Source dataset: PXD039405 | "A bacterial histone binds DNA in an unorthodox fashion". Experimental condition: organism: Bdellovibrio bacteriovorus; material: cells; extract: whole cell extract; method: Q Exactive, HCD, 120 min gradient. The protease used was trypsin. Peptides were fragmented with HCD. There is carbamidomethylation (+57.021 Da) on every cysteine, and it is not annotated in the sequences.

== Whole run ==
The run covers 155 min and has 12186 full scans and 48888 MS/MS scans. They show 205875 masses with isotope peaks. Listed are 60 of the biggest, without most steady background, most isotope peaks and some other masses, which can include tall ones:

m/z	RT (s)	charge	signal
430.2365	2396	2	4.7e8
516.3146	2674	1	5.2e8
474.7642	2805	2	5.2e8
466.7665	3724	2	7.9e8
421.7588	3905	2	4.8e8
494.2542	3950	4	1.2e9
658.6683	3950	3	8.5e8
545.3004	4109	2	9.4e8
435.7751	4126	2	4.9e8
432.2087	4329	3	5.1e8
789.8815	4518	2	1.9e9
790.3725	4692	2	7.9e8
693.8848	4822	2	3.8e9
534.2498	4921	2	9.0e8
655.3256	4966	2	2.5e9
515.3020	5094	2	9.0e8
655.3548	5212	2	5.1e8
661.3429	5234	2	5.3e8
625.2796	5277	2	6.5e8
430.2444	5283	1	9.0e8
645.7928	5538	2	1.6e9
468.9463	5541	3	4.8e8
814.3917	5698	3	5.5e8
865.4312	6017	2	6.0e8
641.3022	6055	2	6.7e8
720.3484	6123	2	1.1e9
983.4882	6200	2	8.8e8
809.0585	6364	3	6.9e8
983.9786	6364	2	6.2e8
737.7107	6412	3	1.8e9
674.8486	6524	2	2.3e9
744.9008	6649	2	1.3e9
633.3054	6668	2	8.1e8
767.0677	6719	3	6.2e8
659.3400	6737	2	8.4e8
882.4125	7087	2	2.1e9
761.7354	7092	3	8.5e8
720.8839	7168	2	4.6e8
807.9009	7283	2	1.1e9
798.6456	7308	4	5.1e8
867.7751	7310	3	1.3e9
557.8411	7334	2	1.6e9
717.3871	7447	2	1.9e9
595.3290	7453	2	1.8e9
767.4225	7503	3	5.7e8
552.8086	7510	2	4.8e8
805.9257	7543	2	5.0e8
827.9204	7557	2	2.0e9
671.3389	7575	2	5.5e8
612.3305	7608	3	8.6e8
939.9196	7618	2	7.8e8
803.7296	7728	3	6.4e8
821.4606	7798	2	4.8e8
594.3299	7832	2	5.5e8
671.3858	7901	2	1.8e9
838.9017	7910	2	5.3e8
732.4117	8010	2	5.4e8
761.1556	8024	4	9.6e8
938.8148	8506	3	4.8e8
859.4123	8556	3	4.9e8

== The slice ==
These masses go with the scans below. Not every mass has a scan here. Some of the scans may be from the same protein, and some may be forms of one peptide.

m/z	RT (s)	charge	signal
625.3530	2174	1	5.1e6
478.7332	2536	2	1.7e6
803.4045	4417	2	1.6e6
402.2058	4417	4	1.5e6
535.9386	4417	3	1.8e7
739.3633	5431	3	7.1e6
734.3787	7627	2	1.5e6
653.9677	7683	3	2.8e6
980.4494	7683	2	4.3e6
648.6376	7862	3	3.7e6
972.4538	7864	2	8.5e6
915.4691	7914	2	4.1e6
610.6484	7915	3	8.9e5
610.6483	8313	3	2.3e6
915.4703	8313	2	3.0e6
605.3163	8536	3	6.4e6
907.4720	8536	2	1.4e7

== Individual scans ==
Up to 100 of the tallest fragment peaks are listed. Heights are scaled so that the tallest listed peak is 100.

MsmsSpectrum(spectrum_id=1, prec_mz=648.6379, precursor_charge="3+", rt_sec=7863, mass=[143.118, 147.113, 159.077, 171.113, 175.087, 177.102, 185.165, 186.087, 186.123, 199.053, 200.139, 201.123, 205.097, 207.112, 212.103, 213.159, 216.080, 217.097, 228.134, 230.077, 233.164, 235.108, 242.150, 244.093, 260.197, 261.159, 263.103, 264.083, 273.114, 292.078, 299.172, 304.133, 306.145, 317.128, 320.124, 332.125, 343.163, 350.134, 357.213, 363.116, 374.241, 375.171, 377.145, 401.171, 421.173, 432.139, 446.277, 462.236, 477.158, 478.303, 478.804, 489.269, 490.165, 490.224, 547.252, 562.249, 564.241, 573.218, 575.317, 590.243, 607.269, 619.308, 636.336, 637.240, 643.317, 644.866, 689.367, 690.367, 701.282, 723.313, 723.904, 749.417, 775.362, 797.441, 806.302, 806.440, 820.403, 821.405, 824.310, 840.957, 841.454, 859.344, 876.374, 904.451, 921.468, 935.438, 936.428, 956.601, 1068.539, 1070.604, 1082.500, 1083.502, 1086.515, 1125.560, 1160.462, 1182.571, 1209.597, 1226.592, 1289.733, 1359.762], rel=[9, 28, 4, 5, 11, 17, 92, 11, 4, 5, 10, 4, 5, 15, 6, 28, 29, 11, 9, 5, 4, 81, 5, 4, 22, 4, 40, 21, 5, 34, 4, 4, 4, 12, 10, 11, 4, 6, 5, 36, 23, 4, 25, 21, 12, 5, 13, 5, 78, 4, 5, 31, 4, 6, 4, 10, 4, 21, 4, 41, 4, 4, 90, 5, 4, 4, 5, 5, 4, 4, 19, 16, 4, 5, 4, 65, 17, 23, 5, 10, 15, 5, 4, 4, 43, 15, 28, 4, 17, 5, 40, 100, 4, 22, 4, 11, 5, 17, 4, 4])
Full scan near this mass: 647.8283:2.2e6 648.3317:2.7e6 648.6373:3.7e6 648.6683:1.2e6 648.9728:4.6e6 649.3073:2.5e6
Best hit: CMANIQTGFDGIFDNLK (99%)
Fragment assignments: y1 (147.113) | y2 (260.197) | y3 (374.241) | y4 (489.269) | y5 (636.336) | y6 (749.417) | y7 (806.440) | y8 (921.468) | y9 (1068.539) | y10 (1125.560) | y11 (1226.592) | b2 (292.078) | b3 (363.116) | b4 (477.158) | b5 (590.243) | b8 (876.374) | y3-NH3 (357.213) | y5-NH3 (619.308) | y8-NH3 (904.451) | b5-NH3 (573.218) | b6-NH3 (701.282) | b8-NH3 (859.344) | a2 (264.083) | a5 (562.249) | int(ANI) (299.172) | int(TGF) (306.145) | int(MAN) (317.128) | int(GFD) (320.124) | int(DNL) (343.163) | int(FDN) (377.145) | int(TGFD) (421.173)
Likely interfering peptide: IVFDMNEWLK (2+, m/z 647.83): b2 (213.159) | y3 (446.277) | y4 (575.317) | y5 (689.367) | y6 (820.403) | y8 (1082.500)

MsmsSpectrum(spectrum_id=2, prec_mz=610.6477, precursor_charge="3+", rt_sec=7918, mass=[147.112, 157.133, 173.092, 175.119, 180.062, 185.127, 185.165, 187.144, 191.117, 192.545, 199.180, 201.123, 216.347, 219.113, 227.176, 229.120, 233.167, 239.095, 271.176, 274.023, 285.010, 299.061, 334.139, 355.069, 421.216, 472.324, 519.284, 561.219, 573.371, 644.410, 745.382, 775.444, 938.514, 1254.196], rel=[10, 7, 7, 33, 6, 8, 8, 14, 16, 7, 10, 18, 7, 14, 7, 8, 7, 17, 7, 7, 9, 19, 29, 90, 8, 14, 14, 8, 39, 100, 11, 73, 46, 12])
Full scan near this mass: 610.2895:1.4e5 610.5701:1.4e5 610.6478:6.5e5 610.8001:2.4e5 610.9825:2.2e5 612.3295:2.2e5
Best hit: FADILANM[Oxidation]YMATAILR (99%)
Fragment assignments: y1 (175.119) | y4 (472.324) | y5 (573.371) | y6 (644.410) | y7 (775.444) | y8 (938.514) | b2 (219.113) | b3 (334.139) | b7 (745.382) | y2-NH3 (271.176) | a2 (191.117) | int(LA-CO) (157.133) | int(AT) (173.092) | int(LA) (185.127) | int(IL-CO) (199.180) | int(DI-CO) (201.123) | int(IL) (227.176) | int(DI) (229.120)

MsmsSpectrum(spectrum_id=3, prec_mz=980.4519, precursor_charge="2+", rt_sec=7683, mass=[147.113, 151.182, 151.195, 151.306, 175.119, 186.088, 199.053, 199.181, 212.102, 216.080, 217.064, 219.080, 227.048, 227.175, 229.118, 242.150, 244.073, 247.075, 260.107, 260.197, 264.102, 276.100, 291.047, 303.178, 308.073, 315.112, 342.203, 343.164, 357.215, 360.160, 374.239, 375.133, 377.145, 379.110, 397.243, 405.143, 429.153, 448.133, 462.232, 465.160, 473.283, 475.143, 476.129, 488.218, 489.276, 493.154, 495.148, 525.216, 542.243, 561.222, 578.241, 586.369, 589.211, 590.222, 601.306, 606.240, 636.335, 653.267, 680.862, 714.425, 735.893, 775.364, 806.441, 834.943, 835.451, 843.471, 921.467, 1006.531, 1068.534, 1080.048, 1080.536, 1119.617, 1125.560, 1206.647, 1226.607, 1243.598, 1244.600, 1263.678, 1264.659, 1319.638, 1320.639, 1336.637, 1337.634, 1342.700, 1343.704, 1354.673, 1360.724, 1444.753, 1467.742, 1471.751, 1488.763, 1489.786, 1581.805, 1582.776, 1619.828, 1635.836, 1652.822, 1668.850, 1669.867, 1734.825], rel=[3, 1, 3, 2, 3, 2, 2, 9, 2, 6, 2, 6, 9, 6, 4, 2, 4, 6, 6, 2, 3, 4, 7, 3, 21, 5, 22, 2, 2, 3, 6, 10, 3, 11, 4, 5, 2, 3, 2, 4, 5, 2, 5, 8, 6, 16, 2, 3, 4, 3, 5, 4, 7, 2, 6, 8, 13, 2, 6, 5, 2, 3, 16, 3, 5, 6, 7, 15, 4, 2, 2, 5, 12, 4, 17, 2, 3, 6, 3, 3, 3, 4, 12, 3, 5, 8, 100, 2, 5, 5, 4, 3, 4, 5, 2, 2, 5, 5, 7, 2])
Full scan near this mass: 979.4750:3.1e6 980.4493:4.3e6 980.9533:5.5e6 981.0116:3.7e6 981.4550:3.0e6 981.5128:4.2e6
Compared with scan 1, the neutral mass is about 16.00 Da heavier. Recurring here: scan 1's y2, y3, y5, y7, y8, y9, y10 and y11. Moved by the same mass: scan 1's b2 to 308.073, b3 to 379.110, b4 to 493.154, b5 to 606.240.
Best hit: CM[Oxidation]ANIQTGFDGIFDNLK (99%)
Fragment assignments: y1 (147.113) | y2 (260.197) | y3 (374.239) | y5 (636.335) | y7 (806.441) | y8 (921.467) | y9 (1068.534) | y10 (1125.560) | y11 (1226.607) | y12 (1354.673) | y13 (1467.742) | y14 (1581.805) | y15 (1652.822) | b2 (308.073) | b3 (379.110) | b4 (493.154) | b5 (606.240) | y3-NH3 (357.215) | y12-H2O (1336.637) | y12-NH3 (1337.634) | b2-CH4SO (244.073) | b3-CH4SO (315.112) | b4-CH4SO (429.153) | b4-H2O (475.143) | b4-NH3 (476.129) | b5-CH4SO (542.243) | b5-NH3 (589.211) | a4 (465.160) | a5 (578.241) | int(DNL) (343.164) | int(FDN) (377.145)
Likely interfering peptide: ILDMQPGSIYEQLGIQR (2+, m/z 981.01): y1 (175.119) | b2 (227.175) | y2 (303.178) | b3 (342.203) | y4 (473.283) | y5 (586.369) | b5 (601.306) | y6 (714.425) | y7 (843.471) | y8 (1006.531) | y9 (1119.617) | y10 (1206.647) | y12 (1360.724) | y14 (1619.828)

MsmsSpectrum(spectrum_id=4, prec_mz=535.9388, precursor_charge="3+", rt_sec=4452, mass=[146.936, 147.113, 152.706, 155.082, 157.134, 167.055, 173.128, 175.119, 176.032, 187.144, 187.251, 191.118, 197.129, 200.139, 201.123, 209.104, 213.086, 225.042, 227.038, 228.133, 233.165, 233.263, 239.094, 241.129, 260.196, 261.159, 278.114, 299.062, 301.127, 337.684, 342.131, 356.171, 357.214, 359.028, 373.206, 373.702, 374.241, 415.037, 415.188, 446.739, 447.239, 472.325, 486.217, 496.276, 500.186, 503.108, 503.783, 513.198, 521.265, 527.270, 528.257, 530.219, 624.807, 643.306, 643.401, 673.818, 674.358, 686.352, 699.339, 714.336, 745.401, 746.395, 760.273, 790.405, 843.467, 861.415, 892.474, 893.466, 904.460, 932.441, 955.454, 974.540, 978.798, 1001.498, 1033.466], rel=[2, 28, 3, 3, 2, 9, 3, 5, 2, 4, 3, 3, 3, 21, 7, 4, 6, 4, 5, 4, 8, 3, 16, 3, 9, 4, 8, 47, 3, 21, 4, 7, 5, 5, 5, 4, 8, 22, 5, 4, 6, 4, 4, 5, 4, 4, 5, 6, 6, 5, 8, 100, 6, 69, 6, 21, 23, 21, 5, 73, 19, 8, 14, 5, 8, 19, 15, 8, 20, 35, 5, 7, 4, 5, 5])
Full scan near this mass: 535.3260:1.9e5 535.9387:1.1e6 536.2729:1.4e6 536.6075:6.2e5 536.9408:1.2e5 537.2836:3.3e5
Best hit: REEDLAFAHYNLK (99%)
Fragment assignments: y1 (147.113) | y2 (260.196) | y3 (374.241) | y5 (674.358) | y5^2 (337.684) | y6 (745.401) | y6^2 (373.206) | y7 (892.474) | y7^2 (446.739) | b3 (415.188) | b4 (530.219) | b5 (643.306) | b6 (714.336) | b7 (861.415) | b8 (932.441) | b11^2 (673.818) | y3-NH3 (357.214) | b4-NH3 (513.198) | a6 (686.352) | int(NL-CO) (200.139) | int(AH) (209.104) | int(NL) (228.133) | int(YN) (278.114) | int(FAH) (356.171) | int(HYNL) (528.257)

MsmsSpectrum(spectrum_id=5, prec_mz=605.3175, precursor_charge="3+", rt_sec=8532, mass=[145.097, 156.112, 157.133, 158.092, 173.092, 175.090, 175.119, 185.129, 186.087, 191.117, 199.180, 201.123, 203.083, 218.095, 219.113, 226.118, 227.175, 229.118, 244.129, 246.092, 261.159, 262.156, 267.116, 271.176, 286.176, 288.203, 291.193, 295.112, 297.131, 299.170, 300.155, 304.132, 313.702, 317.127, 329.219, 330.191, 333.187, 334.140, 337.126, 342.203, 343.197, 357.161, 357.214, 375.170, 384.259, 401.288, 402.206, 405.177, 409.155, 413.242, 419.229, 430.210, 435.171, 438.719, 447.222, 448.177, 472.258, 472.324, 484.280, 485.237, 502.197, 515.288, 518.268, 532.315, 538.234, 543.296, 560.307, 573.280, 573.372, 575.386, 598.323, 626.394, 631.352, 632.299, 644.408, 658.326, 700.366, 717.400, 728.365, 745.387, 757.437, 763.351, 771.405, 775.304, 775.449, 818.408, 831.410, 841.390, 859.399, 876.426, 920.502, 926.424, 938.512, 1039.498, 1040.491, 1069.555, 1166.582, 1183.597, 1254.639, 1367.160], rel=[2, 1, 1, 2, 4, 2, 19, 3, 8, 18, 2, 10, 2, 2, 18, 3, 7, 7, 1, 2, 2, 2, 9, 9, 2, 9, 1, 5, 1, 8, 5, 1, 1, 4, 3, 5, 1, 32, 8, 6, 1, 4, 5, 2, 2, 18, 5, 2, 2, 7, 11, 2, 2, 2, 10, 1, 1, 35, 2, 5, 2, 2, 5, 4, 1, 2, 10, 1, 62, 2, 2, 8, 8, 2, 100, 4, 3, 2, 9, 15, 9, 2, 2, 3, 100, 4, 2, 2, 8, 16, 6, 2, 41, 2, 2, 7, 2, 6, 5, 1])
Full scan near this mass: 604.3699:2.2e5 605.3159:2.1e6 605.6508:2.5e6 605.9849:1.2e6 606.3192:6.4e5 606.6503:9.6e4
Compared with scan 2, the neutral mass is about 15.99 Da lighter. The peaks in common include that scan's b3, b7, y1, y4, y5, y6, y7 and y8.
Best hit: FADILANMYMATAILR (99%)
Fragment assignments: y1 (175.119) | y2 (288.203) | y3 (401.288) | y4 (472.324) | y5 (573.372) | y6 (644.408) | y7 (775.449) | y8 (938.512) | y9 (1069.555) | y10 (1183.597) | y11 (1254.639) | b2 (219.113) | b3 (334.140) | b4 (447.222) | b5 (560.307) | b7 (745.387) | b8 (876.426) | b9 (1039.498) | y1-NH3 (158.092) | y2-NH3 (271.176) | y3-NH3 (384.259) | y6-H2O (626.394) | y6-H2O^2 (313.702) | y7-H2O (757.437) | y8-H2O (920.502) | b7-NH3 (728.365) | b8-NH3 (859.399) | a2 (191.117) | a4 (419.229) | a5 (532.315) | int(AT-CO) (145.097) | int(LA-CO) (157.133) | int(AT) (173.092) | int(MA-CO) (175.090) | int(LA) (185.129) | int(AN) (186.087) | int(IL-CO) (199.180) | int(DI-CO) (201.123) | int(MA) (203.083) | int(NM-CO) (218.095) | int(ATA-H2O) (226.118) | int(IL) (227.175) | int(DI) (229.118) | int(ATA) (244.129) | int(NM) (246.092) | int(MY-CO) (267.116) | int(TAI) (286.176) | int(MY) (295.112) | int(LAN) (299.170) | int(ADI) (300.155) | int(MAT) (304.132) | int(ANM) (317.127) | int(DIL) (342.203) | int(ATAI) (357.214) | int(MATA) (375.170) | int(NMY) (409.155) | int(ADIL) (413.242) | int(LANM) (430.210)

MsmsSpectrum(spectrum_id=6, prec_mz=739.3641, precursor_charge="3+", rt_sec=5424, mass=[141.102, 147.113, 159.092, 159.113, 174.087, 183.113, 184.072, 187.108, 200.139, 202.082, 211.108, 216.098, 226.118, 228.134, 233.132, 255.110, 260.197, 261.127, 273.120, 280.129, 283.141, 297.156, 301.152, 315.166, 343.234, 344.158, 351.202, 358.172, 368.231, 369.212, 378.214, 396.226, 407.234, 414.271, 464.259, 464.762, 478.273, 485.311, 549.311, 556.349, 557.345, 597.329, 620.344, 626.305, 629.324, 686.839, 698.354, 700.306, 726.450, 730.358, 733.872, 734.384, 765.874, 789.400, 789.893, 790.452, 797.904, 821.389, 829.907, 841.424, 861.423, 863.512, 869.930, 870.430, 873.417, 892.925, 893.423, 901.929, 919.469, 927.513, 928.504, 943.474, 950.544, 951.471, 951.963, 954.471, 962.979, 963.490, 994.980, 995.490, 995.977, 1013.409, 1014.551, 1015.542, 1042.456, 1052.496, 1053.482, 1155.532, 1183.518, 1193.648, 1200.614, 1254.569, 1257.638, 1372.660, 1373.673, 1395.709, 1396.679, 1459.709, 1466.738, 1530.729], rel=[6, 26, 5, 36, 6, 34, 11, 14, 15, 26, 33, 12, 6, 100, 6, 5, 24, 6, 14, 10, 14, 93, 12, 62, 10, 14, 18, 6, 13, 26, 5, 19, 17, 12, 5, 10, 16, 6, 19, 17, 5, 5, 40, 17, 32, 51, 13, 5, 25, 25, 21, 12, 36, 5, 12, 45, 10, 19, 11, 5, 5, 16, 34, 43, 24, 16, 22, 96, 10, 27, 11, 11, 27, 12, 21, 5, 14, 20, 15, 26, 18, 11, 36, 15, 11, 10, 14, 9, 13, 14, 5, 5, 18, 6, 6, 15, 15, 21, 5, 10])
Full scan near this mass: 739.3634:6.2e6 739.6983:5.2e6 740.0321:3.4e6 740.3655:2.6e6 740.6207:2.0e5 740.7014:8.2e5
Best hit: INSVGSQASDGWSHGIAAAM[Oxidation]LK (99%)
Fragment assignments: y1 (147.113) | y2 (260.197) | y3 (407.234) | y4 (478.273) | y5 (549.311) | y6 (620.344) | y8 (790.452) | y9 (927.513) | y9^2 (464.259) | y10 (1014.551) | y11 (1200.614) | y12 (1257.638) | y12^2 (629.324) | y13 (1372.660) | y13^2 (686.839) | y14 (1459.709) | y14^2 (730.358) | y15 (1530.729) | y15^2 (765.874) | y16^2 (829.907) | y17^2 (873.417) | y18^2 (901.929) | y19^2 (951.471) | y20^2 (994.980) | b2 (228.134) | b3 (315.166) | y3-CH4SO (343.234) | y4-CH4SO (414.271) | y5-CH4SO (485.311) | y6-CH4SO (556.349) | y8-CH4SO (726.450) | y9-CH4SO (863.512) | y10-CH4SO (950.544) | y12-CH4SO (1193.648) | y12-CH4SO^2 (597.329) | y14-CH4SO (1395.709) | y14-CH4SO^2 (698.354) | y15-CH4SO (1466.738) | y15-CH4SO^2 (733.872) | y16-CH4SO^2 (797.904) | y16-NH3^2 (821.389) | y17-CH4SO^2 (841.424) | y18-CH4SO^2 (869.930) | y18-H2O^2 (892.925) | y18-NH3^2 (893.423) | y19-CH4SO^2 (919.469) | y20-CH4SO^2 (962.979) | b2-NH3 (211.108) | b3-H2O (297.156) | b4-H2O (396.226) | a2 (200.139) | int(SV-CO) (159.113) | int(NS-CO) (174.087) | int(NS-H2O) (184.072) | int(SV) (187.108) | int(NS) (202.082) | int(SQ) (216.098) | int(M[Oxidation]L-CO) (233.132) | int(GSQ-H2O) (255.110) | int(M[Oxidation]L) (261.127) | int(GSQ) (273.120) | int(NSV-H2O) (283.141) | int(NSV) (301.152) | int(GSQA) (344.158) | int(NSVG) (358.172) | immonium W (159.092) | y18-CH4SO^2 13C (870.430) | y13 13C (1373.673)

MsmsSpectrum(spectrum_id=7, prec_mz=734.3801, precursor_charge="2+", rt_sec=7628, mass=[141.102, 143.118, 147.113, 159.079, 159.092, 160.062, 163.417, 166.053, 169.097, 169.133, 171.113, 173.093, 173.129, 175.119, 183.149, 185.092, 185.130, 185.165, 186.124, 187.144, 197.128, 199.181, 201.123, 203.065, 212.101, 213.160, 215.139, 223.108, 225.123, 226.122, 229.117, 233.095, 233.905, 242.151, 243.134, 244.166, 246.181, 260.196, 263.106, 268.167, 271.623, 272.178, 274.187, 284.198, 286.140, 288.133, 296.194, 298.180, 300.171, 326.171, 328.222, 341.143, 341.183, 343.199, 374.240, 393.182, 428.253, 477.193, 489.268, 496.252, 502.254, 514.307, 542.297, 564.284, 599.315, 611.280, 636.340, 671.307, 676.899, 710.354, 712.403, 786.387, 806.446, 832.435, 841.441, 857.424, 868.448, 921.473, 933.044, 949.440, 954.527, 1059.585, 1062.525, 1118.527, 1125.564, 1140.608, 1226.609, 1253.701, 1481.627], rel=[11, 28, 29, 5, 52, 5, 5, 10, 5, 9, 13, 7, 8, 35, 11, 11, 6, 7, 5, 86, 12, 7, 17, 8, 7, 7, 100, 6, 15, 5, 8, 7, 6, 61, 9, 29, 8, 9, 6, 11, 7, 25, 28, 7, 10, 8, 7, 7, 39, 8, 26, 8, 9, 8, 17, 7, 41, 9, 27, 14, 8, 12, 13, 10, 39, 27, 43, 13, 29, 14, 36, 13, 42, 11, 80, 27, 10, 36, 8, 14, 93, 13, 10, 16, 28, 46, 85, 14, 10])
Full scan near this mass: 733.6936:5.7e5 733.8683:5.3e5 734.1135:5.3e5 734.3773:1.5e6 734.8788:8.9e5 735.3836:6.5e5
Relative to scan 1, the neutral mass is about 476.15 Da lighter. Shared peaks include that scan's y2, y3, y4, y5, y7, y8, y10 and y11.
Best hit: IQTGFDGIFDNLK (99%)
Fragment assignments: y1 (147.113) | y2 (260.196) | y3 (374.240) | y4 (489.268) | y5 (636.340) | y7 (806.446) | y8 (921.473) | y10 (1125.564) | y11 (1226.609) | b2 (242.151) | b3 (343.199) | b8 (832.435) | b2-NH3 (225.123) | b3-NH3 (326.171) | int(DGI) (286.140)

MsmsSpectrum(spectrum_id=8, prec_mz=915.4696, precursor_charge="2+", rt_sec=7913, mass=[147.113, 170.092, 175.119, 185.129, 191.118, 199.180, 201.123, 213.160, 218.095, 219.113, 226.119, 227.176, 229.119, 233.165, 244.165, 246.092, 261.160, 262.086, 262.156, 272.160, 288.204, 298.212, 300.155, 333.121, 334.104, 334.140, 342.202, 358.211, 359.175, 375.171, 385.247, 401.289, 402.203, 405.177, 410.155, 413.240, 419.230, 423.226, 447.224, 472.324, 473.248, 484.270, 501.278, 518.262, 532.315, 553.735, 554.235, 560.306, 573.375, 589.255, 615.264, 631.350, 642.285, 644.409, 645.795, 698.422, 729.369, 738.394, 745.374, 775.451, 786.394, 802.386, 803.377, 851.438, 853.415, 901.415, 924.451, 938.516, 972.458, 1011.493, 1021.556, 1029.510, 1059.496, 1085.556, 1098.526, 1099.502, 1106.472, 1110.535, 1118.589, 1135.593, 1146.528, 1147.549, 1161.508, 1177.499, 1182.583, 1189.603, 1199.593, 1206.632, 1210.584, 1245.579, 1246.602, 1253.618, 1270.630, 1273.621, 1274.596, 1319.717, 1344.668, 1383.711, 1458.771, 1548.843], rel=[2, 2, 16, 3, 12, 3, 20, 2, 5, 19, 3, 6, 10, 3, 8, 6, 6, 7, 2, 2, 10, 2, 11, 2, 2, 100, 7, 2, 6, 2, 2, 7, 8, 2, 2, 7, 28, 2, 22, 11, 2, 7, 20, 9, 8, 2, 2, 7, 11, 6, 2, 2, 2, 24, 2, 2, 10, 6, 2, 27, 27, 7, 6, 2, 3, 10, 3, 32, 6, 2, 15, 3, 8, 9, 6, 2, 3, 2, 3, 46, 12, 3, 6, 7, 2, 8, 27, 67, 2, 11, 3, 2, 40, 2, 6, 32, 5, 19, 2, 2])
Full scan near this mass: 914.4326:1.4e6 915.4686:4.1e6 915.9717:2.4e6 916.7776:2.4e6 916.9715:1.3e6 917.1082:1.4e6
Same neutral mass as scan 2, in a different charge state and at about the same time. Recurring here: that scan's b2, b3, y1, y4, y5, y6, y7 and y8.
Best hit: FADILANM[Oxidation]YMATAILR (99%)
Fragment assignments: y1 (175.119) | y2 (288.204) | y3 (401.289) | y4 (472.324) | y5 (573.375) | y6 (644.409) | y7 (775.451) | y8 (938.516) | y9 (1085.556) | y10 (1199.593) | y11 (1270.630) | y12 (1383.711) | b2 (219.113) | b3 (334.140) | b4 (447.224) | b5 (560.306) | b6 (631.350) | y9-CH4SO (1021.556) | y10-CH4SO (1135.593) | y11-CH4SO (1206.632) | y11-NH3 (1253.618) | y12-CH4SO (1319.717) | a2 (191.118) | a4 (419.230) | a5 (532.315) | int(LA) (185.129) | int(IL-CO) (199.180) | int(DI-CO) (201.123) | int(IL) (227.176) | int(DI) (229.119) | int(NM[Oxidation]) (262.086) | int(ILA) (298.212) | int(ADI) (300.155) | int(ANM[Oxidation]) (333.121) | int(DIL) (342.202) | int(MATA) (375.171) | int(ADIL) (413.240)

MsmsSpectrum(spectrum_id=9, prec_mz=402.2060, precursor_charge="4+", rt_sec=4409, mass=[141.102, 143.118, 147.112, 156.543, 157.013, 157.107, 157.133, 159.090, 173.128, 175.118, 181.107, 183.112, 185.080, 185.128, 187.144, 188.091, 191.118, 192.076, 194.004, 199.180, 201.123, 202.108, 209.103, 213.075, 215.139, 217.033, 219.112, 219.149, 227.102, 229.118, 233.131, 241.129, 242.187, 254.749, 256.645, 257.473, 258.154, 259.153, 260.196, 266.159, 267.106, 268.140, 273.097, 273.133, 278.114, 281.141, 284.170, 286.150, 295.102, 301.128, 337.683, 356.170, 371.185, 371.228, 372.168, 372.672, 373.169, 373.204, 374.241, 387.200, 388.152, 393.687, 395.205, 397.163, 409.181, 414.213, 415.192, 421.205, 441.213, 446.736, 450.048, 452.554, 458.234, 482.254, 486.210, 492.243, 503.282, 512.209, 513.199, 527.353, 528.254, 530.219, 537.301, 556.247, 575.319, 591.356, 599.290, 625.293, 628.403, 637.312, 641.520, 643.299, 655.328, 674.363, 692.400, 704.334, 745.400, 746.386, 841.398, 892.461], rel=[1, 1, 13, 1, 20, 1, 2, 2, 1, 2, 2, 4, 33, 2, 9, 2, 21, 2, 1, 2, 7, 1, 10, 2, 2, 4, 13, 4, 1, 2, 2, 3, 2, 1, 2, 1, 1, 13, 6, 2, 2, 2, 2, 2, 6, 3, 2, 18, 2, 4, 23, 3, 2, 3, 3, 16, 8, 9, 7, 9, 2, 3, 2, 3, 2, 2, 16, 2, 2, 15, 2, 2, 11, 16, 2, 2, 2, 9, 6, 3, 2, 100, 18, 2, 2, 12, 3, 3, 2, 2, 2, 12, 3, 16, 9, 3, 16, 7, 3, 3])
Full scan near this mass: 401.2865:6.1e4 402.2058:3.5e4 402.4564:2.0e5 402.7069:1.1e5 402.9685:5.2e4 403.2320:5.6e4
Same neutral mass as scan 4, at another charge. Recurring here: scan 4's y2, y3, y5, y5^2, y6, y6^2, y7 and y7^2.
Best hit: REEDLAFAHYNLK (99%)
Fragment assignments: y1 (147.112) | y2 (260.196) | y3 (374.241) | y4 (537.301) | y5 (674.363) | y5^2 (337.683) | y6 (745.400) | y6^2 (373.204) | y7 (892.461) | y7^2 (446.736) | y8^2 (482.254) | b2 (286.150) | b3 (415.192) | b4 (530.219) | b5 (643.299) | y2-H2O (242.187) | b2-H2O (268.140) | b4-H2O (512.209) | b5-H2O (625.293) | a2 (258.154) | a3 (387.200) | int(LA-CO) (157.133) | int(AH-CO) (181.107) | int(LA) (185.128) | int(AF-CO) (191.118) | int(DL-CO) (201.123) | int(AH) (209.103) | int(AF) (219.112) | int(DL) (229.118) | int(HY-CO) (273.133) | int(YN) (278.114) | int(HY) (301.128) | int(FAH) (356.170) | int(AHY) (372.168) | int(AHYN) (486.210) | int(HYNL) (528.254)

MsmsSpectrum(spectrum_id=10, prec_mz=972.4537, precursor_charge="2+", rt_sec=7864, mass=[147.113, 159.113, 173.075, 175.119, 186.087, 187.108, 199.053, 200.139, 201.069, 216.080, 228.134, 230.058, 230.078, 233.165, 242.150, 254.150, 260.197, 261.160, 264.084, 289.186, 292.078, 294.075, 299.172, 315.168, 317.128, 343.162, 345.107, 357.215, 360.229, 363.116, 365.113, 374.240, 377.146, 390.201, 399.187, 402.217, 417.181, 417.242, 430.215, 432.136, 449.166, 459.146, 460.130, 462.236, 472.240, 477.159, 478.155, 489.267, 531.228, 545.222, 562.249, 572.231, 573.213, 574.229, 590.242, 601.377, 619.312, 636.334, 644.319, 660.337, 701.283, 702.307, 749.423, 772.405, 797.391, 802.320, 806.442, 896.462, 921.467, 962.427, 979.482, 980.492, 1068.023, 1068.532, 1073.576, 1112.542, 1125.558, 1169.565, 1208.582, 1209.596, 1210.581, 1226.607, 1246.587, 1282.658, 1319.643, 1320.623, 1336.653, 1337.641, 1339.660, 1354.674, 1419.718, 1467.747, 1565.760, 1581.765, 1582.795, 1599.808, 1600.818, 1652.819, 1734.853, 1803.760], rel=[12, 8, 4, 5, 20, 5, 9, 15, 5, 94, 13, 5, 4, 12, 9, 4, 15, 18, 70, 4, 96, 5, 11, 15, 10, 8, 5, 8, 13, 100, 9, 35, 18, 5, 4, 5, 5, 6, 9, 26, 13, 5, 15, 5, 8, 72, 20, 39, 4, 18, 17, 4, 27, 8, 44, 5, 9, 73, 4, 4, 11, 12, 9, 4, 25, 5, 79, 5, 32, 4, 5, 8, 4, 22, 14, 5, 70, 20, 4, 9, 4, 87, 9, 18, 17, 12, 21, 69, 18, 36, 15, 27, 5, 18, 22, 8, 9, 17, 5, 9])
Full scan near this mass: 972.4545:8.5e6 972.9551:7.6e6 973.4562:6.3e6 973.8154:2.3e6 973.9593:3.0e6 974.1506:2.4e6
The same neutral mass as scan 1, in a different charge state and at about the same time. The peaks in common include that scan's y4, y5, y6, y7, y8, y9, y10 and y11.
Best hit: CMANIQTGFDGIFDNLK (99%)
Fragment assignments: y1 (147.113) | y2 (260.197) | y3 (374.240) | y4 (489.267) | y5 (636.334) | y6 (749.423) | y7 (806.442) | y8 (921.467) | y9 (1068.532) | y10 (1125.558) | y11 (1226.607) | y12 (1354.674) | y13 (1467.747) | y15 (1652.819) | b2 (292.078) | b3 (363.116) | b4 (477.159) | b5 (590.242) | y3-NH3 (357.215) | y4-NH3 (472.240) | y5-NH3 (619.312) | y12-H2O (1336.653) | y12-NH3 (1337.641) | b3-H2O (345.107) | b4-H2O (459.146) | b4-NH3 (460.130) | b5-H2O (572.231) | b5-NH3 (573.213) | b7-NH3 (802.320) | a2 (264.084) | a4 (449.166) | a5 (562.249) | int(AN) (186.087) | int(NI-CO) (200.139) | int(NI) (228.134) | int(DN) (230.078) | int(IF-CO) (233.165) | int(IQ) (242.150) | int(IF) (261.160) | int(ANI) (299.172) | int(MAN) (317.128) | int(DNL) (343.162) | int(FDN) (377.146) | int(MANI) (430.215)

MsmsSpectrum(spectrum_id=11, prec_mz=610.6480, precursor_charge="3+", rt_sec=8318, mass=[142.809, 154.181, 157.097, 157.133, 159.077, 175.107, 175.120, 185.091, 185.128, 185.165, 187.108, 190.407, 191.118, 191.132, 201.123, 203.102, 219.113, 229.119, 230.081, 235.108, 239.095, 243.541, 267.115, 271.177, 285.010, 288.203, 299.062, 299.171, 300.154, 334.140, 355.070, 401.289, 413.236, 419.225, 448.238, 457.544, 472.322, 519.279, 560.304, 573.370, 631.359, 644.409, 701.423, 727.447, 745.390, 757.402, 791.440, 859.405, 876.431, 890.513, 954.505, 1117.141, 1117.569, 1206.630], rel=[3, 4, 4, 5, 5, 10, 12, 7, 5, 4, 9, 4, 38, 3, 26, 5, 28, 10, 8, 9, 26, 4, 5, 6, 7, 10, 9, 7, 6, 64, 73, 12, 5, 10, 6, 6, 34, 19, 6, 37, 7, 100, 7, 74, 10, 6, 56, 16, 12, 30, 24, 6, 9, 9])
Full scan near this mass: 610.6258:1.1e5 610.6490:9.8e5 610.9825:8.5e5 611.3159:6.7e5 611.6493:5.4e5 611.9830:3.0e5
Same precursor as scan 2, but 7 min later. A modification may sit on another residue here, which would move the fragments between the two sites. Recurring here: scan 2's b2, b3, b7, y1, y4, y5 and y6.
Best hit: FADILANMYM[Oxidation]ATAILR (99%)
Fragment assignments: y1 (175.120) | y2 (288.203) | y3 (401.289) | y4 (472.322) | y5 (573.370) | y6 (644.409) | y7 (791.440) | y8 (954.505) | b2 (219.113) | b3 (334.140) | b5 (560.304) | b7 (745.390) | b8 (876.431) | y2-NH3 (271.177) | y7-CH4SO (727.447) | y8-CH4SO (890.513) | y11-CH4SO (1206.630) | b8-NH3 (859.405) | a2 (191.118) | int(LA-CO) (157.133) | int(LA) (185.128) | int(DI-CO) (201.123) | int(DI) (229.119) | int(LAN) (299.171) | int(ADI) (300.154) | int(ADIL) (413.236)

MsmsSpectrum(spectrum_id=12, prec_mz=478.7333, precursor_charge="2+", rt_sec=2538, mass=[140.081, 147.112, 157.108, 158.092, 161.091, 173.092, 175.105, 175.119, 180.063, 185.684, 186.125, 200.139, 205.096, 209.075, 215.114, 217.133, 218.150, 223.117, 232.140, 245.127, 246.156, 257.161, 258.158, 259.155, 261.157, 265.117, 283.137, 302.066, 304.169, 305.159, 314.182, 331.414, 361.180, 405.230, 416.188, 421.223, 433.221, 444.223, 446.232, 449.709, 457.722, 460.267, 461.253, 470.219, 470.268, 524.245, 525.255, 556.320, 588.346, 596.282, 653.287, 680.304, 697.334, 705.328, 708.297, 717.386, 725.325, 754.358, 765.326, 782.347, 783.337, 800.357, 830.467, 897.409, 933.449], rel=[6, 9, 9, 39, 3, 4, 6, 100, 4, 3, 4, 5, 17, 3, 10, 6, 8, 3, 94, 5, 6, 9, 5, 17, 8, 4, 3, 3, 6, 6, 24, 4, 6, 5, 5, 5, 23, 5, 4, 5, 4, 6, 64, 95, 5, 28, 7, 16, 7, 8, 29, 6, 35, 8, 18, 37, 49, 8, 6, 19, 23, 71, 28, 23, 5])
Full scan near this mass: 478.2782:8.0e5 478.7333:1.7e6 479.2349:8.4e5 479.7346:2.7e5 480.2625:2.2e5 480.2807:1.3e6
Best hit: RFEYEGR (99%)
Fragment assignments: y1 (175.119) | y2 (232.140) | y3 (361.180) | y4 (524.245) | y5 (653.287) | y6 (800.357) | b3 (433.221) | b4 (596.282) | b5 (725.325) | b6 (782.347) | y1-H2O (157.108) | y1-NH3 (158.092) | y2-NH3 (215.114) | y6-NH3 (783.337) | b3-NH3 (416.188) | b5-NH3 (708.297) | b6-NH3 (765.326) | a5 (697.334) | p-NH3^2 (470.219)

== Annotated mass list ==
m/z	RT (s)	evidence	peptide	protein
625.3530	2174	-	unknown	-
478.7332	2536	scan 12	RFEYEGR	Acyl-coenzyme A dehydrogenase (Q6ML47)
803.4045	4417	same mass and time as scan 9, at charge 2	REEDLAFAHYNLK	Acyl-coenzyme A dehydrogenase (Q6ML47)
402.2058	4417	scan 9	REEDLAFAHYNLK	Acyl-coenzyme A dehydrogenase (Q6ML47)
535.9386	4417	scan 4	REEDLAFAHYNLK	Acyl-coenzyme A dehydrogenase (Q6ML47)
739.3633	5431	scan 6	INSVGSQASDGWSHGIAAAM[Oxidation]LK	Acyl-coenzyme A dehydrogenase (Q6ML47)
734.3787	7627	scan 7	IQTGFDGIFDNLK	Acyl-coenzyme A dehydrogenase (Q6ML47)
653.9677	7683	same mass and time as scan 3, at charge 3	CM[Oxidation]ANIQTGFDGIFDNLK	Acyl-coenzyme A dehydrogenase (Q6ML47)
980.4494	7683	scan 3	CM[Oxidation]ANIQTGFDGIFDNLK	Acyl-coenzyme A dehydrogenase (Q6ML47)
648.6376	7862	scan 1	CMANIQTGFDGIFDNLK	Acyl-coenzyme A dehydrogenase (Q6ML47)
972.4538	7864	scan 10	CMANIQTGFDGIFDNLK	Acyl-coenzyme A dehydrogenase (Q6ML47)
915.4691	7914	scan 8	FADILANM[Oxidation]YMATAILR	Acyl-coenzyme A dehydrogenase (Q6ML47)
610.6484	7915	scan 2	FADILANM[Oxidation]YMATAILR	Acyl-coenzyme A dehydrogenase (Q6ML47)
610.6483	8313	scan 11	FADILANMYM[Oxidation]ATAILR	Acyl-coenzyme A dehydrogenase (Q6ML47)
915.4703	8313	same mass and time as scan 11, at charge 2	FADILANMYM[Oxidation]ATAILR	Acyl-coenzyme A dehydrogenase (Q6ML47)
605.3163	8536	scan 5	FADILANMYMATAILR	Acyl-coenzyme A dehydrogenase (Q6ML47)
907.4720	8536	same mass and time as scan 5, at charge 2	FADILANMYMATAILR	Acyl-coenzyme A dehydrogenase (Q6ML47)

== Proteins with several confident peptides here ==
- Scans 1, 2, 3, 4, 5, 6, 7, 8, 9, 10, 11 and 12: 6 peptides of Acyl-coenzyme A dehydrogenase (Bd2174, Q6ML47). These scans cover residues 621-656, 658-674 and 692-713 of its 816 residues.